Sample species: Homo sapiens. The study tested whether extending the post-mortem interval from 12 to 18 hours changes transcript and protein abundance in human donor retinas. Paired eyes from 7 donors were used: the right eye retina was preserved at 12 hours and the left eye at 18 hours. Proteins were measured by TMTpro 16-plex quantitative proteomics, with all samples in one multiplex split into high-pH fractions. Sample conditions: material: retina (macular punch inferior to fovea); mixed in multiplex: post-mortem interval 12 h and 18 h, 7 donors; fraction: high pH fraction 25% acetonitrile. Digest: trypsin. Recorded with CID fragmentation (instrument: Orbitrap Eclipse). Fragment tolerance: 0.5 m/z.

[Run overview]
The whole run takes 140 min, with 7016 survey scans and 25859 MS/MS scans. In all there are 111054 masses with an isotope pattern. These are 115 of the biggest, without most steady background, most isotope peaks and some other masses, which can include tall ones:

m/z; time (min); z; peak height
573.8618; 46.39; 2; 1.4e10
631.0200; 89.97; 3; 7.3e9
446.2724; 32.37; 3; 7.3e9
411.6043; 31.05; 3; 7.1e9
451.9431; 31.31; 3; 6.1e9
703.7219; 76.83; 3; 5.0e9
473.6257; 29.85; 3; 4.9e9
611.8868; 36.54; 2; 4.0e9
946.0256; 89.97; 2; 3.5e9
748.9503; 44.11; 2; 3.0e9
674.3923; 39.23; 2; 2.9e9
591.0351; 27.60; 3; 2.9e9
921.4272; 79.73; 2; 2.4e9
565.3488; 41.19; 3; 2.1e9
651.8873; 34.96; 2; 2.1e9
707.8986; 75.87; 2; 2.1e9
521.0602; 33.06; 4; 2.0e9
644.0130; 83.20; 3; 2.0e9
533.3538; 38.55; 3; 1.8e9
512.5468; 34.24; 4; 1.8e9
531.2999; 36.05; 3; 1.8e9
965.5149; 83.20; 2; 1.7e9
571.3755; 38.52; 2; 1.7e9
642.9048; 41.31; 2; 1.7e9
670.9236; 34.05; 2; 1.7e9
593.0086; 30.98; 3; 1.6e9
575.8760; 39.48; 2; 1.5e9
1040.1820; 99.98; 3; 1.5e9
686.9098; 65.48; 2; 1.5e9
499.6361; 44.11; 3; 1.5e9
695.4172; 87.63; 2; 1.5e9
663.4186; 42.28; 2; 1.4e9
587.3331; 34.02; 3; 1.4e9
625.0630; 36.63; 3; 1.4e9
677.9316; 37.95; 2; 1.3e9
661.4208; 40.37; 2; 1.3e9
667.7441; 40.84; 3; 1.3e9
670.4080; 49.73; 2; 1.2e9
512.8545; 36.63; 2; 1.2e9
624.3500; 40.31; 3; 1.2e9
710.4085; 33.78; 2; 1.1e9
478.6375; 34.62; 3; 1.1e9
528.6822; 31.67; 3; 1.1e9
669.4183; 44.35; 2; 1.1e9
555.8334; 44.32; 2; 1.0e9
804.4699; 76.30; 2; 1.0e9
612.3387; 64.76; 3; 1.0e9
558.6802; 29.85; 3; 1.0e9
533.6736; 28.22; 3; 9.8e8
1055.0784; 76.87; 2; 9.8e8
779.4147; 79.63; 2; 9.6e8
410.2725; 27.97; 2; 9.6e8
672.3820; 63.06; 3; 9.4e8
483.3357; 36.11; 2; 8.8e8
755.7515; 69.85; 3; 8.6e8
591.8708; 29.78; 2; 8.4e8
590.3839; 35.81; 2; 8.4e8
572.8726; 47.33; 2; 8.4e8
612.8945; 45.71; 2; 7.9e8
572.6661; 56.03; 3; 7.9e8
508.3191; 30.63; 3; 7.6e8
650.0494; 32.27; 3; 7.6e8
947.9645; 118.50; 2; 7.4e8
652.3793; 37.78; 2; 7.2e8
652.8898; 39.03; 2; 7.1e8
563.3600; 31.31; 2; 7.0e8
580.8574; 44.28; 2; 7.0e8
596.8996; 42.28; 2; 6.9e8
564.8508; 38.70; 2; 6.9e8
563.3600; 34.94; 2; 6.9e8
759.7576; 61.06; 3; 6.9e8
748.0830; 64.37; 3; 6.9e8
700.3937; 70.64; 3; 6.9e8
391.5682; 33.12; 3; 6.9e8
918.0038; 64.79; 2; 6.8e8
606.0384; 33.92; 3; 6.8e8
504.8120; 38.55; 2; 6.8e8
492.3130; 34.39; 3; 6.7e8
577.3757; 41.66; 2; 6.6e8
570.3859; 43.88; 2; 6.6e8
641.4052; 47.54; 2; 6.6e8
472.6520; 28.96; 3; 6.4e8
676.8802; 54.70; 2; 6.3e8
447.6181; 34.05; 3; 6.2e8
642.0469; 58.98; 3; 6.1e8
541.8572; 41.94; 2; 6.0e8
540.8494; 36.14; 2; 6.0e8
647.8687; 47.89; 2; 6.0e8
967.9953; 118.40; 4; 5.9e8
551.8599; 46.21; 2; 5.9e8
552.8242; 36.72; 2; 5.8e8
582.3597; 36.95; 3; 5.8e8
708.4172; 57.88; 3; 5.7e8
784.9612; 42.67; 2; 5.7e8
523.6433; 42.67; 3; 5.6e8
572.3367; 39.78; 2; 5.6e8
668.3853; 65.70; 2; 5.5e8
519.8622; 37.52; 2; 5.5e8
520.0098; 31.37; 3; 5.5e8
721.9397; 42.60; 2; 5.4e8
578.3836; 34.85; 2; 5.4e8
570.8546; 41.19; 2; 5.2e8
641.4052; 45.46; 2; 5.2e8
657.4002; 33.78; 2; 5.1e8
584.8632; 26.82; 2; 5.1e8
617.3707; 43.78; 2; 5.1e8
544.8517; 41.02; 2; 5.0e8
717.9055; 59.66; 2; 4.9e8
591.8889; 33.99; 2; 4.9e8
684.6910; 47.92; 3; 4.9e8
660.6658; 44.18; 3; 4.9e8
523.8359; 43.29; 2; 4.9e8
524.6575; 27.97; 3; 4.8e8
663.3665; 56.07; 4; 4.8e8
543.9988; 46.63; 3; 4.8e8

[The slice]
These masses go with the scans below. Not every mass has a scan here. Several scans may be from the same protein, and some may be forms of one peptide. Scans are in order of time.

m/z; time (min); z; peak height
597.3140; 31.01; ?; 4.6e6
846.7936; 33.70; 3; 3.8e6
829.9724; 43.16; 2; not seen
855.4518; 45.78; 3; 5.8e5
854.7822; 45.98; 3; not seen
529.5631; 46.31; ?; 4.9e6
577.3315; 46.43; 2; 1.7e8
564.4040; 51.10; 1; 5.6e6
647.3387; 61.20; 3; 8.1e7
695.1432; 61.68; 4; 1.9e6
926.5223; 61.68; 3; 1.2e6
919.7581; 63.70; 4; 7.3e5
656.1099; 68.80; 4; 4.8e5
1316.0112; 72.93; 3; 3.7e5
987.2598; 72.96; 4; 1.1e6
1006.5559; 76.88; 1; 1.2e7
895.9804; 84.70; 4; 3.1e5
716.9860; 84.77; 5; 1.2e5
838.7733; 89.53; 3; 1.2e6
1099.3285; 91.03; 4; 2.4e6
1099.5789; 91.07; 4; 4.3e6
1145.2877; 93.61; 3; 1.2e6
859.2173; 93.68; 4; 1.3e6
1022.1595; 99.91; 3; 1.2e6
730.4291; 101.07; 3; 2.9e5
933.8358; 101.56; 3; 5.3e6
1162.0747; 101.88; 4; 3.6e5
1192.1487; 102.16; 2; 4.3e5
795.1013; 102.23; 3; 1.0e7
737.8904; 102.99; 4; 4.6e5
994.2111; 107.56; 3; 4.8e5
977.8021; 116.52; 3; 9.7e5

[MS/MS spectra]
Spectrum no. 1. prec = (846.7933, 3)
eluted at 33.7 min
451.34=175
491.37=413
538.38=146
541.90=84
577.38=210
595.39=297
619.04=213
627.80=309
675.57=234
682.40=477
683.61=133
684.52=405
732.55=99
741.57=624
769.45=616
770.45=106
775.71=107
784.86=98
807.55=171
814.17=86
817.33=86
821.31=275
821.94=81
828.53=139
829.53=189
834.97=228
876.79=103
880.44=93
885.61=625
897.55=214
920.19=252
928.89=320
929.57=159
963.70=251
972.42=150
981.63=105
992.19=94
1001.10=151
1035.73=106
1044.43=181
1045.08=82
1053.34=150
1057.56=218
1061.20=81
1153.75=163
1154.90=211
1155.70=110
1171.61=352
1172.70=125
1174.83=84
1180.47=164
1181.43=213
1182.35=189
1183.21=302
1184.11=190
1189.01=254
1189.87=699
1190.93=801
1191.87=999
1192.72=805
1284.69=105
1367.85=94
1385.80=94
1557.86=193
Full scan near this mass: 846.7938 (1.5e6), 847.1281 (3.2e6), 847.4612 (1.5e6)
Match: [TMTpro]-EK[TMTpro]DTATLNC[Carbamidomethyl]QSSGSK[TMTpro] (confident)
From: Cell adhesion molecule 3 (CADM3, Q8N126)
Marked peaks: 451.34 = y1 | 491.37 = b3++ | 538.38 = y2 | 541.90 = b4++ | 595.39 = y3 | 627.80 = b6++ | 675.57 = b7-H2O++ | 682.40 = y4 | 684.52 = b7++ | 732.55 = b8-H2O++ | 741.57 = b8++ | 769.45 = y5 | 770.45 = y5 M+1 | 821.94 = b9++ | 885.61 = b10++ | 897.55 = y6 | 920.19 = b11-H2O++ | 928.89 = b11++ | 963.70 = b12-H2O++ or b3-H2O | 972.42 = b12++ | 981.63 = b3 | 992.19 = b13-H2O++ | 1001.10 = b13++ | 1035.73 = b14-H2O++ | 1053.34 = y14++ | 1057.56 = y7 | 1153.75 = b5 | 1171.61 = y8 | 1172.70 = y8 M+1 | 1284.69 = y9 | 1367.85 = b7 | 1385.80 = y10 | 1557.86 = y12

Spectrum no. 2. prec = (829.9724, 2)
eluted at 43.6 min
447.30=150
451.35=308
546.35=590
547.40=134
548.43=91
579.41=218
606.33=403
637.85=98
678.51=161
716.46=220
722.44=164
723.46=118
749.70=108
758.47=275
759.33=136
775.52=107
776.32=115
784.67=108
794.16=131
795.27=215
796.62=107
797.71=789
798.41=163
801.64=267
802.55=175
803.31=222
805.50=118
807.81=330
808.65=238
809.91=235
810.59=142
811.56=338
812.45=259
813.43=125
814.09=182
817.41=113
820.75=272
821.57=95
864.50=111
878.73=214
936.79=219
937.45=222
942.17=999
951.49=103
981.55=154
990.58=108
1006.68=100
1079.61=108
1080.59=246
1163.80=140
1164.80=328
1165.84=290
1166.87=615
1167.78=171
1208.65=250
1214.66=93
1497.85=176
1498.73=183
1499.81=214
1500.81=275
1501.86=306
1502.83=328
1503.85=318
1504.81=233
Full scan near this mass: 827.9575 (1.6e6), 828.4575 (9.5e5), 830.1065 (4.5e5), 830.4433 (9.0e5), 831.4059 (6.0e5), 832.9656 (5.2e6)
Match: [TMTpro]-STSQSWVQK[TMTpro] (fairly confident)
From: Band 4.1-like protein 3 (EPB41L3, Q9Y2J2)
Marked peaks: 451.35 = y1 | 579.41 = y2 | 678.51 = y3 | 795.27 = b5 | 864.50 = y4 | 951.49 = y5 | 981.55 = b6 | 1079.61 = y6 | 1080.59 = b7 | 1166.87 = y7 | 1167.78 = y7 M+1 | 1208.65 = b8

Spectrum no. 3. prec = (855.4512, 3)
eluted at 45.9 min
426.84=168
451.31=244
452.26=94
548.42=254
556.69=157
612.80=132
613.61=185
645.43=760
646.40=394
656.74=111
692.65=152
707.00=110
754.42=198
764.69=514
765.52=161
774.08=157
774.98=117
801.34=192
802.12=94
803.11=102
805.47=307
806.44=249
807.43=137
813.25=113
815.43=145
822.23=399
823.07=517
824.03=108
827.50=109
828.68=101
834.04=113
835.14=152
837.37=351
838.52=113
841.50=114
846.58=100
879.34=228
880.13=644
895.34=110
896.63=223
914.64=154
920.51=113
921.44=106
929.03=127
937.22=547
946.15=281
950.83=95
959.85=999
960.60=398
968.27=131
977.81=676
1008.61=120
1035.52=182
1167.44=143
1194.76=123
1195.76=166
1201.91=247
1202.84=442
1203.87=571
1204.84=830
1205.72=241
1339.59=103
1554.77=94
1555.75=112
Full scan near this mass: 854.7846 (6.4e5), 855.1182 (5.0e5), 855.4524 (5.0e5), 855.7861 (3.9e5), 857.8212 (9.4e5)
Match: [TMTpro]-K[TMTpro]DVC[Carbamidomethyl]ISTDDDC[Carbamidomethyl]PPK[TMTpro] as its M+2 isotope (confident)
From: Formin-1 (FMN1, Q68DA7)
Marked peaks: 426.84 = b2++ | 451.31 = y1 | 452.26 = y1 M+1 | 548.42 = y2 | 612.80 = b5++ | 645.43 = y3 | 646.40 = y3 M+1 | 656.74 = b6++ | 707.00 = b7++ | 764.69 = b8++ | 805.47 = y4 | 822.23 = b9++ | 879.34 = b10++ | 920.51 = y5 | 959.85 = b11++ | 1035.52 = y6

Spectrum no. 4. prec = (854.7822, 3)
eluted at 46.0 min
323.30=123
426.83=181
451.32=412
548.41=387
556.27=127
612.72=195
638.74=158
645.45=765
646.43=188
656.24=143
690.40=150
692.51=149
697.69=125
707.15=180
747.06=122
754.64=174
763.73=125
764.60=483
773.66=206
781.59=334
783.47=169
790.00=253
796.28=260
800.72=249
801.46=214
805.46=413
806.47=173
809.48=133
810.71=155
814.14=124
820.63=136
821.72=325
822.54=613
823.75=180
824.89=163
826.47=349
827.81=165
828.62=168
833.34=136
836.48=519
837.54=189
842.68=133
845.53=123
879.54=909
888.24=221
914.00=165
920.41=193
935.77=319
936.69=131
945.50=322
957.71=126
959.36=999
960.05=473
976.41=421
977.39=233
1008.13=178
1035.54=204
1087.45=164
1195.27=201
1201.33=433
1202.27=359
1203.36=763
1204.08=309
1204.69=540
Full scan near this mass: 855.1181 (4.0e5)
Match: [TMTpro]-K[TMTpro]DVC[Carbamidomethyl]ISTDDDC[Carbamidomethyl]PPK[TMTpro] (confident)
From: Formin-1 (FMN1, Q68DA7)
Marked peaks: 323.30 = y3++ | 426.83 = b2++ | 451.32 = y1 | 548.41 = y2 | 556.27 = b4++ | 645.45 = y3 | 646.43 = y3 M+1 | 707.15 = b7++ | 764.60 = b8++ | 805.46 = y4 | 821.72 = b9++ | 879.54 = b10++ | 920.41 = y5 | 959.36 = b11++ | 1008.13 = b12++ | 1035.54 = y6

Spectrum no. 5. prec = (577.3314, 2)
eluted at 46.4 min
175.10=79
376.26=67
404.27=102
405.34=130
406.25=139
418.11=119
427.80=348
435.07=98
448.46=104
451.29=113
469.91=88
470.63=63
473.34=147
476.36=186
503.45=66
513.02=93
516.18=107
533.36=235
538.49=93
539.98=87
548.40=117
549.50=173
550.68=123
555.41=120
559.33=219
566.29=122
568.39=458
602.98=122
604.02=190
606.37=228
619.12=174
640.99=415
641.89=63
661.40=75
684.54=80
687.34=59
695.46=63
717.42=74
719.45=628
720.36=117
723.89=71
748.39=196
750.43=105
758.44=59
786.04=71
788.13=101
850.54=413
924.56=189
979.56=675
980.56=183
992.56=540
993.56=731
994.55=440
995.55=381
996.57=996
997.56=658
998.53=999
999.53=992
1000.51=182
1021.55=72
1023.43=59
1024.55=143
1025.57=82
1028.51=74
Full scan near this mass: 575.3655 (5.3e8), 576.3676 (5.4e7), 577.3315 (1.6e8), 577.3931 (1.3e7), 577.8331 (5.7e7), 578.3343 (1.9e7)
Match: [TMTpro]-TEALPYR (leaning)
From: Protein kinase C-binding protein NELL1 (NELL1, Q92832), if the peptide is right
Marked peaks: 175.10 = y1 | 406.25 = b1 | 548.40 = y4 | 568.39 = precursor-H2O++ | 606.37 = b3 | 719.45 = b4 | 720.36 = b4 M+1 | 748.39 = y6 | 979.56 = b6 | 980.56 = b6 M+1

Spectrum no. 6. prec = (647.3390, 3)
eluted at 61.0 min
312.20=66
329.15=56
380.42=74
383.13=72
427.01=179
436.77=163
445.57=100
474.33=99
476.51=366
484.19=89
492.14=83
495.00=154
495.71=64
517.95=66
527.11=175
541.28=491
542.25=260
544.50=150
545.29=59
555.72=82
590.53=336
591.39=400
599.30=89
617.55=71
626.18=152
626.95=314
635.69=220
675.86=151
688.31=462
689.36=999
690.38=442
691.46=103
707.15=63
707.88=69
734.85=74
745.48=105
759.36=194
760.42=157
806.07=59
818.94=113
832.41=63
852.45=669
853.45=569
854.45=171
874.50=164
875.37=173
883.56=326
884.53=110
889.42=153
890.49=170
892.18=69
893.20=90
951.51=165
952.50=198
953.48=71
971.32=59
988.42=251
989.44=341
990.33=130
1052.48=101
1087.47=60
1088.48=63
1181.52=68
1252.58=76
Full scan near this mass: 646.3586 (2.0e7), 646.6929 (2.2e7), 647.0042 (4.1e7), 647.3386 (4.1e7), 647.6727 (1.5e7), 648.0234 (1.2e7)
Match: no confident match

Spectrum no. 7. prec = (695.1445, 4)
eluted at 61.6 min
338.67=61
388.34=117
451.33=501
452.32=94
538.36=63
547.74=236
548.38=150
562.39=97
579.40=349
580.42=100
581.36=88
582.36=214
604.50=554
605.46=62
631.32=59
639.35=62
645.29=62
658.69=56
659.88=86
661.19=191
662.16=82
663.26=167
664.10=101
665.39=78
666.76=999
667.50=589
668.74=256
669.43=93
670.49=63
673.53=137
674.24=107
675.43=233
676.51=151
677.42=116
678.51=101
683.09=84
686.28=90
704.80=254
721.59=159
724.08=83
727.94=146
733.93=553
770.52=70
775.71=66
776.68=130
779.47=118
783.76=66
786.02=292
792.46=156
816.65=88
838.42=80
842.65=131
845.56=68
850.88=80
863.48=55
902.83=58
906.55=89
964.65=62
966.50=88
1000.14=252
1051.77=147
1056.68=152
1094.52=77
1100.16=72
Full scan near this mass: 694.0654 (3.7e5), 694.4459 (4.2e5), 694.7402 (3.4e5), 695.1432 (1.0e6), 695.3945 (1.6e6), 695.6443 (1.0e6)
Match: [TMTpro]-QLEYQQLEDDK[TMTpro]LSQK[TMTpro] (confident)
From: Band 4.1-like protein 3 (EPB41L3, Q9Y2J2)
Marked peaks: 451.33 = y1 | 452.32 = y1 M+1 | 562.39 = y2-NH3 or y9+++ | 579.40 = y2 | 580.42 = y2 M+1 | 604.50 = b7++ | 659.88 = b8-H2O++ | 666.76 = y3 | 675.43 = b3 | 721.59 = y7++ | 779.47 = y4 | 786.02 = y8++ | 838.42 = b4 | 842.65 = y9++ | 906.55 = y10++ | 966.50 = b5 | 1000.14 = b11++ | 1056.68 = b12++ | 1094.52 = b6 | 1100.16 = b13++

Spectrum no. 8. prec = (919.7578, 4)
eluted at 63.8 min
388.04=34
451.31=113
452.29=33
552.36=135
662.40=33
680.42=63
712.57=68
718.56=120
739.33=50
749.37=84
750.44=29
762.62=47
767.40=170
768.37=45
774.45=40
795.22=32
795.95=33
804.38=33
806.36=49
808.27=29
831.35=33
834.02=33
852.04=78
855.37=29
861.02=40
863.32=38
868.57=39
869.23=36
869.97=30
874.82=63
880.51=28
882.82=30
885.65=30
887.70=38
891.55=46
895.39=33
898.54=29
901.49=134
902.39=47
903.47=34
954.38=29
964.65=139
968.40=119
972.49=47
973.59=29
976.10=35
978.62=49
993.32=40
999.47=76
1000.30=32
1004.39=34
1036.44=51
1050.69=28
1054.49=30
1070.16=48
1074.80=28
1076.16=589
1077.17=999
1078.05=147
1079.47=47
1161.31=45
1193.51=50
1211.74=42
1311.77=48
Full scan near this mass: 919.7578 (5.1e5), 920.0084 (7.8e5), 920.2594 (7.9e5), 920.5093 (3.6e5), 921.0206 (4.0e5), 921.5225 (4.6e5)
Match: [TMTpro]-SQESLTENPSETLK[TMTpro]PATSISSISQTK[TMTpro] (confident)
From: Neurobeachin (NBEA, Q8NFP9)
Marked peaks: 451.31 = y1 | 452.29 = y1 M+1 | 552.36 = y2 | 662.40 = y3-H2O | 680.42 = y3 | 749.37 = y4-H2O | 767.40 = y4 | 768.37 = y4 M+1 | 880.51 = y5 | 978.62 = y13++ | 1054.49 = y7 | 1077.17 = b14++ | 1079.47 = b7 | 1211.74 = b17++ | 1311.77 = b19++

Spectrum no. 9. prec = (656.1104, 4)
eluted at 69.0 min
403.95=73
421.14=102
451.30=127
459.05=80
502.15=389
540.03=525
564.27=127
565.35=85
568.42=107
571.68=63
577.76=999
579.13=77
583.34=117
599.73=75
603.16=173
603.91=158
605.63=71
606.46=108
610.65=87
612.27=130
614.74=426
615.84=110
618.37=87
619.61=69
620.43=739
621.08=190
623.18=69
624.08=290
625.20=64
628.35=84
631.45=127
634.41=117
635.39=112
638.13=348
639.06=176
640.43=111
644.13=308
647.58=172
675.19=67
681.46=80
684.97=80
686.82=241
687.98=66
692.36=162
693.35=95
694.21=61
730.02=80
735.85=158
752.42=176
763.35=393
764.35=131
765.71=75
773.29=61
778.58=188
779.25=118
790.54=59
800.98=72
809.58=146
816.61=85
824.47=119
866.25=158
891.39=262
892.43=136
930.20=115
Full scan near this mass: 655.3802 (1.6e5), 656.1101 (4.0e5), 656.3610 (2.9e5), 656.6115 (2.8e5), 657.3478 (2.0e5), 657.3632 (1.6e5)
Match: [TMTpro]-EHK[TMTpro]EEIENLQAQFELR (confident)
From: Formin-1 (FMN1, Q68DA7)
Marked peaks: 540.03 = b8+++ | 564.27 = y4 | 577.76 = b9+++ | 620.43 = b10+++ | 631.45 = b5++ | 644.13 = b11+++ | 692.36 = y5 | 693.35 = y5 M+1 | 752.42 = b7++ | 763.35 = y6 | 764.35 = y6 M+1 | 809.58 = b8++ | 866.25 = b9++ | 891.39 = y7 | 892.43 = y7 M+1 | 930.20 = b10++

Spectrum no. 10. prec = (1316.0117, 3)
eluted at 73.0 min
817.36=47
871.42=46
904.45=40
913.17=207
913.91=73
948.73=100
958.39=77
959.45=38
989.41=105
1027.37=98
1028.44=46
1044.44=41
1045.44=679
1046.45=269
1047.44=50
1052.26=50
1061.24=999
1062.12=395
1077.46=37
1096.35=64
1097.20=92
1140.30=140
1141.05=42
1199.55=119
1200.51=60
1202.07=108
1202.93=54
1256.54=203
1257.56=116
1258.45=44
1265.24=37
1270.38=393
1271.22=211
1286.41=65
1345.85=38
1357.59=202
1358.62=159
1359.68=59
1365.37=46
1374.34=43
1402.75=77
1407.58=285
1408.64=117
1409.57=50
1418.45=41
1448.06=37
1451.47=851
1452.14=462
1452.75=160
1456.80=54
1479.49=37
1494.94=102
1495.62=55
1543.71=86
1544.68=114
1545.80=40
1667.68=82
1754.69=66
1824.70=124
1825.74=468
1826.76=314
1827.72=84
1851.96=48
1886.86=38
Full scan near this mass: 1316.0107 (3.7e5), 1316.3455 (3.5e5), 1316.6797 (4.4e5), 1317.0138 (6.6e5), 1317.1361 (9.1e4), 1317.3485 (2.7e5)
Match: [TMTpro]-TSAGSYSSPPPAPYSAPQAPALSVTGPITANSEQIAR (fairly confident)
From: TOM1-like protein 2 (TOM1L2, Q6ZVM7)
Marked peaks: 817.36 = y7 | 913.17 = y18++ | 948.73 = y19++ | 958.39 = b7 | 959.45 = b7 M+1 | 989.41 = y9 | 1027.37 = b8-H2O | 1028.44 = b8-H2O M+1 | 1045.44 = b8 | 1046.45 = b8 M+1 | 1061.24 = y21++ or b19++ | 1140.30 = y23++ | 1199.55 = y11 | 1200.51 = y11 M+1 | 1202.07 = b22++ | 1256.54 = y12 | 1257.56 = y12 M+1 | 1270.38 = y25++ | 1357.59 = y13 | 1358.62 = y13 M+1 | 1374.34 = b26++ | 1402.75 = y28++ | 1407.58 = b12 | 1408.64 = b12 M+1 | 1451.47 = y29++ | 1456.80 = y14 | 1494.94 = y30++ | 1543.71 = y15 | 1667.68 = b14 | 1754.69 = b15 | 1825.74 = b16 | 1826.76 = b16 M+1

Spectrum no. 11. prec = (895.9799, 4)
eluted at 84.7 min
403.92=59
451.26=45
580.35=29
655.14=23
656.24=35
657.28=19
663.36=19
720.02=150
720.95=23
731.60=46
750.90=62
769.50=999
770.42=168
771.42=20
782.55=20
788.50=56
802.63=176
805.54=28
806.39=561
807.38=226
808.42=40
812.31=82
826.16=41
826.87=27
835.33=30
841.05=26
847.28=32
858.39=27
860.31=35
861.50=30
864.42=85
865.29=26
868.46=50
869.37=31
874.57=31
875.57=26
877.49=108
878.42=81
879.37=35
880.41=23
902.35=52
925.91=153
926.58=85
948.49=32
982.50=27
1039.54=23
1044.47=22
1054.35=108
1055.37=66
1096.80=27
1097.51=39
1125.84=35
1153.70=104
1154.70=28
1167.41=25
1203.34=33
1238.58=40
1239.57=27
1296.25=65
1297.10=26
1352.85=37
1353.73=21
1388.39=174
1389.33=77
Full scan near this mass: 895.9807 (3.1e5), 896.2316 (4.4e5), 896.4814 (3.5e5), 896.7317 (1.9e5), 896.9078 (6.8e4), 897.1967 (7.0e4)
Match: [TMTpro]-K[TMTpro]GEQC[Carbamidomethyl]NIVPDNVDDIVADLAPEEK[TMTpro] (confident)
From: Spondin-1 (SPON1, Q9HCB6)
Marked peaks: 451.26 = y1 | 580.35 = y2 | 720.02 = b7++ | 769.50 = b8++ | 806.39 = y4 | 807.38 = y4 M+1 | 877.49 = y5 | 1039.54 = b13++ | 1153.70 = b15++ | 1238.58 = b17++ | 1296.25 = b18++ | 1352.85 = b19++ | 1388.39 = b20++

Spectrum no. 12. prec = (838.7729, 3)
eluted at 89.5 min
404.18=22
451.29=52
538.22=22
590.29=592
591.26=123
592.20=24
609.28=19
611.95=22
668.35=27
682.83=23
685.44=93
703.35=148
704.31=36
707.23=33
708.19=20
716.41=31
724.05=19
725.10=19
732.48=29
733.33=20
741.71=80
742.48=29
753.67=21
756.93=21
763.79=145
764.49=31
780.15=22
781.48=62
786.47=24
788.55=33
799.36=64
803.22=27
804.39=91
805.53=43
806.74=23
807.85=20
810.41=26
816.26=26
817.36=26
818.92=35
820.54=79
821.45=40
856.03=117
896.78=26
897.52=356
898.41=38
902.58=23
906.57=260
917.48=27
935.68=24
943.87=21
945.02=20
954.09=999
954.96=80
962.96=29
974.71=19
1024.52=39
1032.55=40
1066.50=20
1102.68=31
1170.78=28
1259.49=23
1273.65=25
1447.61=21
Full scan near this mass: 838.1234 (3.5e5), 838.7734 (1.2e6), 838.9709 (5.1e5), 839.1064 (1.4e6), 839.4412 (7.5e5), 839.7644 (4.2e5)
Match: [TMTpro]-VLTNYESEELDLTLPGNFR (confident)
From: Neurobeachin (NBEA, Q8NFP9)
Marked peaks: 404.18 = b1 | 590.29 = y5 | 591.26 = y5 M+1 | 685.44 = b9++ | 703.35 = y6 | 704.31 = y6 M+1 | 732.48 = b4 | 786.47 = y7-H2O | 799.36 = b11++ | 804.39 = y7 | 805.53 = y7 M+1 | 810.41 = y14++ | 856.03 = b12++ | 897.52 = b13-H2O++ | 906.57 = b13++ | 917.48 = y8 | 954.09 = b14-H2O++ | 962.96 = b14++ | 1024.52 = b6 | 1032.55 = y9

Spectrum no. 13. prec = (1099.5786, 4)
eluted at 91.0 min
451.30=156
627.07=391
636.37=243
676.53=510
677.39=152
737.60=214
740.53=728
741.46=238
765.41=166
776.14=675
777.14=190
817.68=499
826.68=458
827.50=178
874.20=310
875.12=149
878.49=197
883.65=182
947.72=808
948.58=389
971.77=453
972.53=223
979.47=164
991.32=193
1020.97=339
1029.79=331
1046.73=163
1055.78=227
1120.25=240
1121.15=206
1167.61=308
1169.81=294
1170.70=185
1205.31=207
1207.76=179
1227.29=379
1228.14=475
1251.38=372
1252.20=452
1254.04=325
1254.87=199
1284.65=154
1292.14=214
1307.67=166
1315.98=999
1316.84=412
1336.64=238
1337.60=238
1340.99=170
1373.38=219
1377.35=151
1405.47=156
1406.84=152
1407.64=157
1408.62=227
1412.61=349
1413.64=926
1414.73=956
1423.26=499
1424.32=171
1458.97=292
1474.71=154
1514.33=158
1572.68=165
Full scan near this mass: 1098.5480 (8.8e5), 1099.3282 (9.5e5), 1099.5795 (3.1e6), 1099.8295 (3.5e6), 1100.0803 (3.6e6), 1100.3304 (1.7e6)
Match: [TMTpro]-K[TMTpro]EEQEVQATLESEEVDLNAGLHGNWTLENAK[TMTpro] as its M+1 isotope (doubtful) or [TMTpro]-K[TMTpro]EEQEVQATLESEEVDLNAGLHGN[Deamidated]WTLENAK[TMTpro] (doubtful) or [TMTpro]-K[TMTpro]EEQEVQATLESEEVDLN[Deamidated]AGLHGNWTLENAK[TMTpro] (doubtful)
From: ATP-dependent RNA helicase A (DHX9, Q08211)
Marked peaks (best match): 451.30 = y1 | 627.07 = b5++ | 636.37 = y3 | 676.53 = b6++ | 737.60 = b1 or y10++ | 740.53 = b7++ | 765.41 = y4 | 776.14 = b8++ | 826.68 = b9++ | 878.49 = y5 | 947.72 = b11++ | 971.77 = y15++ | 979.47 = y6 | 991.32 = b12++ | 1055.78 = b13++ | 1120.25 = b14++ | 1169.81 = b15++ | 1207.76 = y19++ | 1227.29 = b16++ | 1251.38 = y20++ | 1254.04 = b28+++ | 1315.98 = y21++ | 1336.64 = y9 | 1337.60 = y9 M+1 | 1340.99 = b18++

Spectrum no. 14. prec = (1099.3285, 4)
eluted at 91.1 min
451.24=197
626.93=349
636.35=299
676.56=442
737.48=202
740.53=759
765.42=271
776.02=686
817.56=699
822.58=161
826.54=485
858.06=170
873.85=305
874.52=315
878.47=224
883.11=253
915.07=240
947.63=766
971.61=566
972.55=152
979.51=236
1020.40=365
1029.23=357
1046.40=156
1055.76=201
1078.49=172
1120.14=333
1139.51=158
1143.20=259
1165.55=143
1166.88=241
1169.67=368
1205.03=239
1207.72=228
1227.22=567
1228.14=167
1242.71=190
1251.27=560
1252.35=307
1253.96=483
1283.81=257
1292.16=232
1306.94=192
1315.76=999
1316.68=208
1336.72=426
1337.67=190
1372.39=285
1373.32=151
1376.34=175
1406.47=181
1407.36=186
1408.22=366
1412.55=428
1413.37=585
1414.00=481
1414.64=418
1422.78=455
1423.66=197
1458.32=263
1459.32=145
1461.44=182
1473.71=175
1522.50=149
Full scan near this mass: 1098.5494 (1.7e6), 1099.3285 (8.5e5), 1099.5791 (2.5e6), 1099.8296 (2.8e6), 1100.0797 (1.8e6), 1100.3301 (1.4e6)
Match: [TMTpro]-K[TMTpro]EEQEVQATLESEEVDLNAGLHGNWTLENAK[TMTpro] (confident)
From: ATP-dependent RNA helicase A (DHX9, Q08211)
Marked peaks: 451.24 = y1 | 626.93 = b5++ | 636.35 = y3 | 676.56 = b6++ | 737.48 = b1 | 740.53 = b7++ | 765.42 = y4 | 776.02 = b8++ | 822.58 = y12++ | 826.54 = b9++ | 858.06 = y13++ | 878.47 = y5 | 883.11 = b10++ | 947.63 = b11++ | 971.61 = y15++ | 979.51 = y6 | 1029.23 = y16++ | 1055.76 = b13++ | 1078.49 = y17++ | 1120.14 = b14++ | 1139.51 = b25+++ | 1143.20 = y18++ | 1165.55 = y7 | 1169.67 = b15++ | 1207.72 = y19++ | 1227.22 = b16++ | 1251.27 = y20++ | 1253.96 = b28+++ | 1283.81 = b17++ | 1315.76 = y21++ | 1336.72 = y9 | 1337.67 = y9 M+1 | 1372.39 = y22++ | 1376.34 = b19++ | 1422.78 = y23++ | 1458.32 = y24++ | 1461.44 = b21++ | 1473.71 = y10 | 1522.50 = y25++

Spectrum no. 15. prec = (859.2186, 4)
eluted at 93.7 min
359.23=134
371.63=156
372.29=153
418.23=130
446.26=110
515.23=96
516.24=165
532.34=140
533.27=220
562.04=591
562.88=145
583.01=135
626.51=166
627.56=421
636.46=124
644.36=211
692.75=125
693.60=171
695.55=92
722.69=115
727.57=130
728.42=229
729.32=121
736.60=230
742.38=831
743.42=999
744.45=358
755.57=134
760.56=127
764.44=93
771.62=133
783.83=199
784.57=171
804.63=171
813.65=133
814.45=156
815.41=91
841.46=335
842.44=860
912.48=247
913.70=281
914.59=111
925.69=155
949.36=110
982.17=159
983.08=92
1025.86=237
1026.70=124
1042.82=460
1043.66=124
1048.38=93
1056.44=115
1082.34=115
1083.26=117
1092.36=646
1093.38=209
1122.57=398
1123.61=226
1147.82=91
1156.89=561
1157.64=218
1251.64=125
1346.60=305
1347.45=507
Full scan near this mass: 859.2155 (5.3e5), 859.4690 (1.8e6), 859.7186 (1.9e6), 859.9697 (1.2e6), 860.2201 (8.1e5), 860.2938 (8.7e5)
Match: [TMTpro]-GPGQVPTATSALSLELQEVEPLGLPQASPSR (fairly confident)
From: Enhancer of mRNA-decapping protein 4 (EDC4, Q6P2E9)
Marked peaks: 359.23 = y3 | 446.26 = y4 | 516.24 = b3 | 562.04 = y11++ | 626.51 = y12++ | 644.36 = b4 | 742.38 = y7 | 743.42 = b5 | 744.45 = b5 M+1 | 804.63 = y15++ | 912.48 = y9 | 925.69 = y17++ | 982.17 = y18++ | 1025.86 = y19++ | 1042.82 = b18++ | 1082.34 = y20++ | 1083.26 = b19-H2O++ | 1092.36 = b19++ | 1122.57 = y11 | 1123.61 = y11 M+1 | 1147.82 = b20-H2O++ | 1156.89 = b20++ | 1251.64 = y12 | 1346.60 = b24++ or y26++

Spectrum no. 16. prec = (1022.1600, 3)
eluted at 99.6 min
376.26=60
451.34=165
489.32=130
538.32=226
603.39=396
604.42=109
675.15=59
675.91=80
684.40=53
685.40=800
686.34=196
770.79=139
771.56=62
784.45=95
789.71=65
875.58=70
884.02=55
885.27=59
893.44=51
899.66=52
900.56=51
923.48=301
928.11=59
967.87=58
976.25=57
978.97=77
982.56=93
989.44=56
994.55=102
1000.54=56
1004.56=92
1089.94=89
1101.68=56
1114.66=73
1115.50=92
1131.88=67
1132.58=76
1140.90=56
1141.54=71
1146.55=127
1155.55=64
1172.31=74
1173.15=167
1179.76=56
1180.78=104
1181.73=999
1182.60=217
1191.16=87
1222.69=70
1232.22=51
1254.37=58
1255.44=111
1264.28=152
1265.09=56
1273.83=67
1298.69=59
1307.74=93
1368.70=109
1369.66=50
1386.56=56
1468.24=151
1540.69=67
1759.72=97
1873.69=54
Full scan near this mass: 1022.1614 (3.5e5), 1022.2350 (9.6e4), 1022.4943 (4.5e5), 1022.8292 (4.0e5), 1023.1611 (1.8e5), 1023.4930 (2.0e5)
Match: [TMTpro]-AINPC[Trioxidation]SDTTMTAEEFTDTVFSK[TMTpro] (leaning)
From: Guanylyl cyclase-activating protein 1 (GUCA1A, P43080), if the peptide is right
Marked peaks: 376.26 = b1 | 451.34 = y1 | 489.32 = b2 | 538.32 = y2 | 603.39 = b3 | 604.42 = b3 M+1 | 685.40 = y3 | 686.34 = y3 M+1 | 770.79 = b12-H2O++ | 784.45 = y4 | 982.56 = b15++ or y6-H2O | 1000.54 = y6 | 1101.68 = y7 | 1131.88 = b18-H2O++ | 1140.90 = b18++ | 1181.73 = b19-H2O++ | 1222.69 = y19-H2O++ | 1255.44 = b9 or b20-H2O++ | 1264.28 = b20++ | 1298.69 = b21-H2O++ | 1307.74 = b21++ | 1386.56 = b10 | 1540.69 = b12-H2O

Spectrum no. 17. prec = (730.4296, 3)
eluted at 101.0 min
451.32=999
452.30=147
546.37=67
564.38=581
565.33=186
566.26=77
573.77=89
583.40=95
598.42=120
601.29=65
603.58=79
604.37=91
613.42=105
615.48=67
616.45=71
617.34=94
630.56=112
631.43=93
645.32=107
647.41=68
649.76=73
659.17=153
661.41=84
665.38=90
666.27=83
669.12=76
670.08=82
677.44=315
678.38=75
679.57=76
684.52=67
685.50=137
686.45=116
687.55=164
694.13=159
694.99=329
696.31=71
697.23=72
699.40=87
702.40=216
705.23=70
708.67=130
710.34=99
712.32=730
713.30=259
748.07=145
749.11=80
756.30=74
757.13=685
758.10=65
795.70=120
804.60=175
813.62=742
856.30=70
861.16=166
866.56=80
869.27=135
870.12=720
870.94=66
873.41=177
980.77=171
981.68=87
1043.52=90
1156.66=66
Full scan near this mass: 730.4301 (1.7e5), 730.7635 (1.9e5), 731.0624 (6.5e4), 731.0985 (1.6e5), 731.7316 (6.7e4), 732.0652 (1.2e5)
Match: NLQTSTEVGLIEQVLLK[TMTpro] (confident)
From: Neurobeachin (NBEA, Q8NFP9)
Marked peaks: 451.32 = y1 | 452.30 = y1 M+1 | 546.37 = y2-H2O | 564.38 = y2 | 565.33 = y2 M+1 | 617.34 = a6 | 630.56 = y8++ | 645.32 = b6 | 659.17 = y9++ | 677.44 = y3 | 678.38 = y3 M+1 | 708.67 = y10++ | 748.07 = b14-H2O++ | 756.30 = b7-H2O | 757.13 = b14++ | 804.60 = b15-H2O++ | 813.62 = b15++ | 861.16 = b16-H2O++ | 870.12 = b16++ | 873.41 = b8 | 1043.52 = b10 | 1156.66 = b11

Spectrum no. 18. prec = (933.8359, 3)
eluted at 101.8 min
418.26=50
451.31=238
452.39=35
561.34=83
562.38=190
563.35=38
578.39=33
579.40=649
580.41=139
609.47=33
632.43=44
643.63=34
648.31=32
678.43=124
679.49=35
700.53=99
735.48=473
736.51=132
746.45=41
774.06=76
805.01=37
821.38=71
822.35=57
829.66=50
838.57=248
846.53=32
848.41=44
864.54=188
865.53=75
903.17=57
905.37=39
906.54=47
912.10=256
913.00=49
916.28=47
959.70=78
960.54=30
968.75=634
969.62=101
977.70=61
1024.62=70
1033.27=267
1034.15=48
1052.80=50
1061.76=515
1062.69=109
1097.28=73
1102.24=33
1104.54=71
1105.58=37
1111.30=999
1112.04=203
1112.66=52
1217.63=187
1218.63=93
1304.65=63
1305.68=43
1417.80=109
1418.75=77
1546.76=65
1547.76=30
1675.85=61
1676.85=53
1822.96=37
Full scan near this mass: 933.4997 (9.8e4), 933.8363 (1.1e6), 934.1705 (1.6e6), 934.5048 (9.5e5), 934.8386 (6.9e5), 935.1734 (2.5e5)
Match: [TMTpro]-IDVNGDGELSLEEFIEGVQK[TMTpro] (confident)
From: Guanylyl cyclase-activating protein 1 (GUCA1A, P43080)
Marked peaks: 418.26 = b1 | 451.31 = y1 | 452.39 = y1 M+1 | 561.34 = y2-H2O | 562.38 = y2-NH3 | 563.35 = y2-NH3 M+1 | 579.40 = y2 | 580.41 = y2 M+1 | 632.43 = b3 | 678.43 = y3 | 679.49 = y3 M+1 | 700.53 = b11-H2O++ | 735.48 = y4 | 736.51 = y4 M+1 | 746.45 = b4 | 774.06 = b12++ | 838.57 = b13++ | 846.53 = y5-H2O | 848.41 = y12++ | 864.54 = y5 | 865.53 = y5 M+1 | 912.10 = b14++ | 968.75 = b15++ | 977.70 = y6 | 1033.27 = b16++ | 1061.76 = b17++ | 1102.24 = b18-H2O++ | 1104.54 = b8 | 1105.58 = b8 M+1 | 1111.30 = b18++ | 1217.63 = b9 | 1218.63 = b9 M+1 | 1304.65 = b10 | 1305.68 = b10 M+1 | 1417.80 = b11 | 1418.75 = b11 M+1 | 1546.76 = b12 | 1547.76 = b12 M+1 | 1675.85 = b13 | 1676.85 = b13 M+1 | 1822.96 = b14

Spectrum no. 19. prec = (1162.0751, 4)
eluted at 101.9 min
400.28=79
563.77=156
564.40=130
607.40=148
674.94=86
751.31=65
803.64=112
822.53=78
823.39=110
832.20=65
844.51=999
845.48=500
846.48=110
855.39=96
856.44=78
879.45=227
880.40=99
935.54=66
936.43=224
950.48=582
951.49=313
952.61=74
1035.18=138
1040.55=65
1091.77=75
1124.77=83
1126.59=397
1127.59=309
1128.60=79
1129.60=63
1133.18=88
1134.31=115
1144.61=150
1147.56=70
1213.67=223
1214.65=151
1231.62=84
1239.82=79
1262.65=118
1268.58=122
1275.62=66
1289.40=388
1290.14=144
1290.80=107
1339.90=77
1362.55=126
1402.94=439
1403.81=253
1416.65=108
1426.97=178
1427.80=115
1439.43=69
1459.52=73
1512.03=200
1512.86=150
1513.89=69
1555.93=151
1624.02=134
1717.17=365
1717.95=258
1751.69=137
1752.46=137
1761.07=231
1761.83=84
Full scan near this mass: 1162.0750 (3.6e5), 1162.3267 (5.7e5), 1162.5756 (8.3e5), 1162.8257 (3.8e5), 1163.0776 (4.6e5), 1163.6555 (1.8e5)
Match: [TMTpro]-TGTWEAPVDSSTSGLEQDVAQLNIAEQNWSPGQPSFLQPR (fairly confident)
From: Protein CASC3 (CASC3, O15234)
Marked peaks: 400.28 = y3 | 563.77 = y10++ | 564.40 = b3 | 607.40 = y11++ | 674.94 = b10++ | 844.51 = y7 | 845.48 = y7 M+1 | 879.45 = b5 | 880.40 = b5 M+1 | 950.48 = b6 | 951.49 = b6 M+1 | 1035.18 = y18++ | 1091.77 = y19++ | 1126.59 = y10 | 1127.59 = y10 M+1 | 1133.18 = b19++ | 1213.67 = y11 | 1214.65 = y11 M+1 | 1231.62 = y22-H2O++ | 1289.40 = b22++ | 1362.55 = y24++ | 1402.94 = b24++ | 1426.97 = y25++ | 1512.03 = y27++ | 1624.02 = b28++ | 1717.17 = b29++

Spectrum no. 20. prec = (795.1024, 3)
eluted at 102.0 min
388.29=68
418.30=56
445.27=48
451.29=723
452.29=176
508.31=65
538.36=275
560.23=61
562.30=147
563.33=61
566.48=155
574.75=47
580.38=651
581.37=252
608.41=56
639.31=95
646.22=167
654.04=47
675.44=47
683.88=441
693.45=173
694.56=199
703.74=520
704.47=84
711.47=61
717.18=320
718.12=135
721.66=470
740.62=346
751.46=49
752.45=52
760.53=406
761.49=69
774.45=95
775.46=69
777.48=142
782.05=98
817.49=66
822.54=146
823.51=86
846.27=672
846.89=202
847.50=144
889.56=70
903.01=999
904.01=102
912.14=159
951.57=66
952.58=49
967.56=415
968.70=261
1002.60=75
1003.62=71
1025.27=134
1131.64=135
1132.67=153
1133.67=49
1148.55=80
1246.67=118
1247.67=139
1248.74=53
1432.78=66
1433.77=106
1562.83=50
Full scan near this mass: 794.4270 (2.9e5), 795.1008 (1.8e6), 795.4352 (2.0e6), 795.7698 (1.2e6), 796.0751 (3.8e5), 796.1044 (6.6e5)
Match: [TMTpro]-LTALADLEDWEELEK[TMTpro] (confident)
From: Vacuolar protein sorting-associated protein 16 homolog (VPS16, Q9H269)
Marked peaks: 418.30 = b1 | 445.27 = b6++ | 451.29 = y1 | 452.29 = y1 M+1 | 562.30 = y2-H2O or a3 | 566.48 = b8++ | 580.38 = y2 | 581.37 = y2 M+1 | 693.45 = y3 | 717.18 = b10++ | 774.45 = b5 | 822.54 = y4 | 823.51 = y4 M+1 | 846.27 = b12++ | 889.56 = b6 | 951.57 = y5 | 952.58 = y5 M+1 | 1002.60 = b7 | 1131.64 = b8 | 1246.67 = b9 | 1432.78 = b10

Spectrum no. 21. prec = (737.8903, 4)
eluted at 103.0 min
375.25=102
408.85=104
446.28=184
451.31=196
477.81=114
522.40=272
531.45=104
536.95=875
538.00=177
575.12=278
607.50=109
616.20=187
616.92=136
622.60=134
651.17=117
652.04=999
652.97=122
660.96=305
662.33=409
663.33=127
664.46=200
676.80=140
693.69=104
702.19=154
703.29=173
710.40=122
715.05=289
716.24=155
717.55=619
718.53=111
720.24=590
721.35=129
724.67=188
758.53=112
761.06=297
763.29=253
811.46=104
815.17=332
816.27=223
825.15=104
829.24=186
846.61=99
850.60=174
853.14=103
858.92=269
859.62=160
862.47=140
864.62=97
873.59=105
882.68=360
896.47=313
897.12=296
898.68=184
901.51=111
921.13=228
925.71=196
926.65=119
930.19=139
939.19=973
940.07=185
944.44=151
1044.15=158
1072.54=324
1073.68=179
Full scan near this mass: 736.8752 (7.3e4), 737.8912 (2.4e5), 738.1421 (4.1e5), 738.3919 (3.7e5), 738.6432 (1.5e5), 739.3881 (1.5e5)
Match: [TMTpro]-SPDVISSASTALSQDIPEIASEALSR (confident)
From: Enhancer of mRNA-decapping protein 4 (EDC4, Q6P2E9)
Marked peaks: 375.25 = y3 | 446.28 = y4 | 536.95 = y10++ | 575.12 = y5 | 660.96 = b11++ | 662.33 = y6 | 663.33 = y6 M+1 | 703.29 = b4 | 715.05 = y13++ | 717.55 = b12++ | 758.53 = y14++ | 761.06 = b13++ | 815.17 = y15++ | 825.15 = b14++ | 850.60 = y16++ | 882.68 = b15++ | 939.19 = b16++ | 944.44 = y18++ | 1072.54 = y10 | 1073.68 = y10 M+1

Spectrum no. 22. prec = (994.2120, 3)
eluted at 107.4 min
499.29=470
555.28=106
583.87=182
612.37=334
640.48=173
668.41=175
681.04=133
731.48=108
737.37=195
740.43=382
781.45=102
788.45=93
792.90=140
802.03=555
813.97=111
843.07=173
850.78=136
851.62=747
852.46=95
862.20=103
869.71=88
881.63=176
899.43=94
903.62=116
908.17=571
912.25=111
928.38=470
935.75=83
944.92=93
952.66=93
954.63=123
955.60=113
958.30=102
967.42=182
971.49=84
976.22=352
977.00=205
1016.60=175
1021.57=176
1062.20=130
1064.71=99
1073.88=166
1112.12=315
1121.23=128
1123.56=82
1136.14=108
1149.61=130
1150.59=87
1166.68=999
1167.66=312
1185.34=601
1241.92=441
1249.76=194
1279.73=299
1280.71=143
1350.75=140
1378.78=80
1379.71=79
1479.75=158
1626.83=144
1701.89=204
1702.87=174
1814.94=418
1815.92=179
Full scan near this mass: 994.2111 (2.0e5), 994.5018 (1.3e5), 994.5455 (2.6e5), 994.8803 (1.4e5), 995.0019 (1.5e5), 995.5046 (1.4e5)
Match: [TMTpro]-LEQLDLGGN[Deamidated]DLEVLPDTLGALPNLR (fairly confident)
From: Protein scribble homolog (SCRIB, Q14160)
Marked peaks: 499.29 = y4 | 583.87 = y11++ | 612.37 = y5 | 640.48 = y12++ | 681.04 = y13-H2O++ or b10++ | 740.43 = y7 | 788.45 = b4 | 792.90 = b12-H2O++ | 802.03 = b12++ | 851.62 = b13++ | 903.62 = b5 | 908.17 = b14++ | 954.63 = y9 or y18++ | 1016.60 = b6 | 1064.71 = b17++ | 1112.12 = b18-H2O++ | 1121.23 = b18++ | 1149.61 = b19++ or y11-NH3 | 1166.68 = y11 | 1167.66 = y11 M+1 | 1185.34 = b20++ | 1241.92 = b21++ | 1279.73 = y12 | 1280.71 = y12 M+1 | 1378.78 = y13 | 1379.71 = y13 M+1 | 1701.89 = b13 | 1702.87 = b13 M+1 | 1814.94 = b14 | 1815.92 = b14 M+1

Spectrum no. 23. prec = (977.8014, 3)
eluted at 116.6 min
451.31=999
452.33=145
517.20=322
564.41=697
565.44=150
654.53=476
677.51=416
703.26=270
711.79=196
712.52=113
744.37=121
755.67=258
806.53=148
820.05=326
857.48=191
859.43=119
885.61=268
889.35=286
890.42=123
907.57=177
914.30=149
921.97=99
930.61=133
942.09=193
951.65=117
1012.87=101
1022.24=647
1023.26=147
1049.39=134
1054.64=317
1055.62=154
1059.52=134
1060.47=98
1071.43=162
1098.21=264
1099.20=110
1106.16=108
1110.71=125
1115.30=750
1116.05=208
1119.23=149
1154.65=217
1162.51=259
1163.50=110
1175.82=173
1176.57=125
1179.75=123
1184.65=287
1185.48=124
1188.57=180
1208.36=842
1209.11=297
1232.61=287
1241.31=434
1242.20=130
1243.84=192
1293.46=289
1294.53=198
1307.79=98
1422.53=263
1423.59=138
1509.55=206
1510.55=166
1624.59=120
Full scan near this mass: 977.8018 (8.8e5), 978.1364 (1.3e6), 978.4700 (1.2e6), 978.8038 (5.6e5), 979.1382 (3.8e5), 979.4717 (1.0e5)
Match: [Acetyl]-MTGNAGEWC[Carbamidomethyl]LMESDPGVFTELIK[TMTpro] (confident)
From: Ubiquitin carboxyl-terminal hydrolase isozyme L5 (UCHL5, Q9Y5K5)
Marked peaks: 451.31 = y1 | 452.33 = y1 M+1 | 517.20 = b5 | 564.41 = y2 | 565.44 = y2 M+1 | 654.53 = y9++ | 677.51 = y3 | 703.26 = b7 | 711.79 = b12++ | 755.67 = y11++ or b13++ | 806.53 = y4 | 820.05 = y12++ | 885.61 = y13++ | 889.35 = b8 | 890.42 = b8 M+1 | 907.57 = y5 | 930.61 = b17-H2O++ | 942.09 = y14++ | 1012.87 = b18++ | 1022.24 = y15++ | 1049.39 = b9 | 1054.64 = y6 | 1055.62 = y6 M+1 | 1106.16 = y16-H2O++ | 1115.30 = y16++ | 1162.51 = b10 | 1163.50 = b10 M+1 | 1179.75 = y17++ | 1184.65 = b21++ | 1208.36 = y18++ | 1241.31 = b22++ | 1243.84 = y19++ | 1293.46 = b11 | 1294.53 = b11 M+1 | 1307.79 = y9 | 1422.53 = b12 | 1423.59 = b12 M+1 | 1509.55 = b13 | 1510.55 = b13 M+1 | 1624.59 = b14

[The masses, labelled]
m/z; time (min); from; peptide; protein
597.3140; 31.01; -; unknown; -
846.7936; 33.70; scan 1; [TMTpro]-EK[TMTpro]DTATLNC[Carbamidomethyl]QSSGSK[TMTpro]; CADM3
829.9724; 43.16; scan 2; [TMTpro]-STSQSWVQK[TMTpro]; EPB41L3
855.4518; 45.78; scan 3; [TMTpro]-K[TMTpro]DVC[Carbamidomethyl]ISTDDDC[Carbamidomethyl]PPK[TMTpro] as its M+2 isotope; FMN1
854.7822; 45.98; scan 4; [TMTpro]-K[TMTpro]DVC[Carbamidomethyl]ISTDDDC[Carbamidomethyl]PPK[TMTpro]; FMN1
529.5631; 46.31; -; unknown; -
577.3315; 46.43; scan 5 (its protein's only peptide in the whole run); [TMTpro]-TEALPYR (uncertain); NELL1, if the peptide is right (rests on one peptide)
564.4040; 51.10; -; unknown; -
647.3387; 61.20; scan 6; unknown; -
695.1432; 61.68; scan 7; [TMTpro]-QLEYQQLEDDK[TMTpro]LSQK[TMTpro]; EPB41L3
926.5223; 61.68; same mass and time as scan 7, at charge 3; [TMTpro]-QLEYQQLEDDK[TMTpro]LSQK[TMTpro]; EPB41L3
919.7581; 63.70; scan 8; [TMTpro]-SQESLTENPSETLK[TMTpro]PATSISSISQTK[TMTpro]; NBEA
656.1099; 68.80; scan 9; [TMTpro]-EHK[TMTpro]EEIENLQAQFELR; FMN1
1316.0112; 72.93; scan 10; [TMTpro]-TSAGSYSSPPPAPYSAPQAPALSVTGPITANSEQIAR; TOM1L2
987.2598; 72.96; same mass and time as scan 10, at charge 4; [TMTpro]-TSAGSYSSPPPAPYSAPQAPALSVTGPITANSEQIAR; TOM1L2
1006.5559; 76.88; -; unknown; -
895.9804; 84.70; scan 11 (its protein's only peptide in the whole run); [TMTpro]-K[TMTpro]GEQC[Carbamidomethyl]NIVPDNVDDIVADLAPEEK[TMTpro]; SPON1 (rests on one peptide)
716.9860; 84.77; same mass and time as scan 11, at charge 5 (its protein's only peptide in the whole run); [TMTpro]-K[TMTpro]GEQC[Carbamidomethyl]NIVPDNVDDIVADLAPEEK[TMTpro]; SPON1 (rests on one peptide)
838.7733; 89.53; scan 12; [TMTpro]-VLTNYESEELDLTLPGNFR; NBEA
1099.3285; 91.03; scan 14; [TMTpro]-K[TMTpro]EEQEVQATLESEEVDLNAGLHGNWTLENAK[TMTpro]; DHX9
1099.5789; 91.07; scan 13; [TMTpro]-K[TMTpro]EEQEVQATLESEEVDLNAGLHGNWTLENAK[TMTpro] as its M+1 isotope (modification uncertain); DHX9
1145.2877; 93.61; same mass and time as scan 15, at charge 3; [TMTpro]-GPGQVPTATSALSLELQEVEPLGLPQASPSR; EDC4
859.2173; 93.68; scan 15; [TMTpro]-GPGQVPTATSALSLELQEVEPLGLPQASPSR; EDC4
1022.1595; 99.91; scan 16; [TMTpro]-AINPC[Trioxidation]SDTTMTAEEFTDTVFSK[TMTpro] (uncertain); GUCA1A, if the peptide is right
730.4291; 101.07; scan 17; NLQTSTEVGLIEQVLLK[TMTpro]; NBEA
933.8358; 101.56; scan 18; [TMTpro]-IDVNGDGELSLEEFIEGVQK[TMTpro]; GUCA1A
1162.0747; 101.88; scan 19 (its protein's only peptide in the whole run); [TMTpro]-TGTWEAPVDSSTSGLEQDVAQLNIAEQNWSPGQPSFLQPR; CASC3 (rests on one peptide)
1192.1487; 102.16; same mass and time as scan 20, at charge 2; [TMTpro]-LTALADLEDWEELEK[TMTpro]; VPS16
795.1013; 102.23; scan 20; [TMTpro]-LTALADLEDWEELEK[TMTpro]; VPS16
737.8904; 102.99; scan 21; [TMTpro]-SPDVISSASTALSQDIPEIASEALSR; EDC4
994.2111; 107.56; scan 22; [TMTpro]-LEQLDLGGN[Deamidated]DLEVLPDTLGALPNLR; SCRIB
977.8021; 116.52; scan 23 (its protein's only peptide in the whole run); [Acetyl]-MTGNAGEWC[Carbamidomethyl]LMESDPGVFTELIK[TMTpro]; UCHL5 (rests on one peptide)

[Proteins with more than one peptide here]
- Scans 2 and 7: 2 peptides of Band 4.1-like protein 3 (EPB41L3, Q9Y2J2). These scans cover residues 76-90 and 817-825 of its 1087 residues.
- Scans 3, 4 and 9: 2 peptides of Formin-1 (FMN1, Q68DA7). These scans cover residues 732-747 and 785-798 of its 1419 residues.
- Scans 8, 12 and 17: 3 peptides of Neurobeachin (NBEA, Q8NFP9). These scans cover residues 150-166, 1714-1739 and 2323-2341 of its 2946 residues.
- Scans 15 and 21: 2 peptides of Enhancer of mRNA-decapping protein 4 (EDC4, Q6P2E9). These scans cover residues 696-726 and 729-754 of its 1401 residues.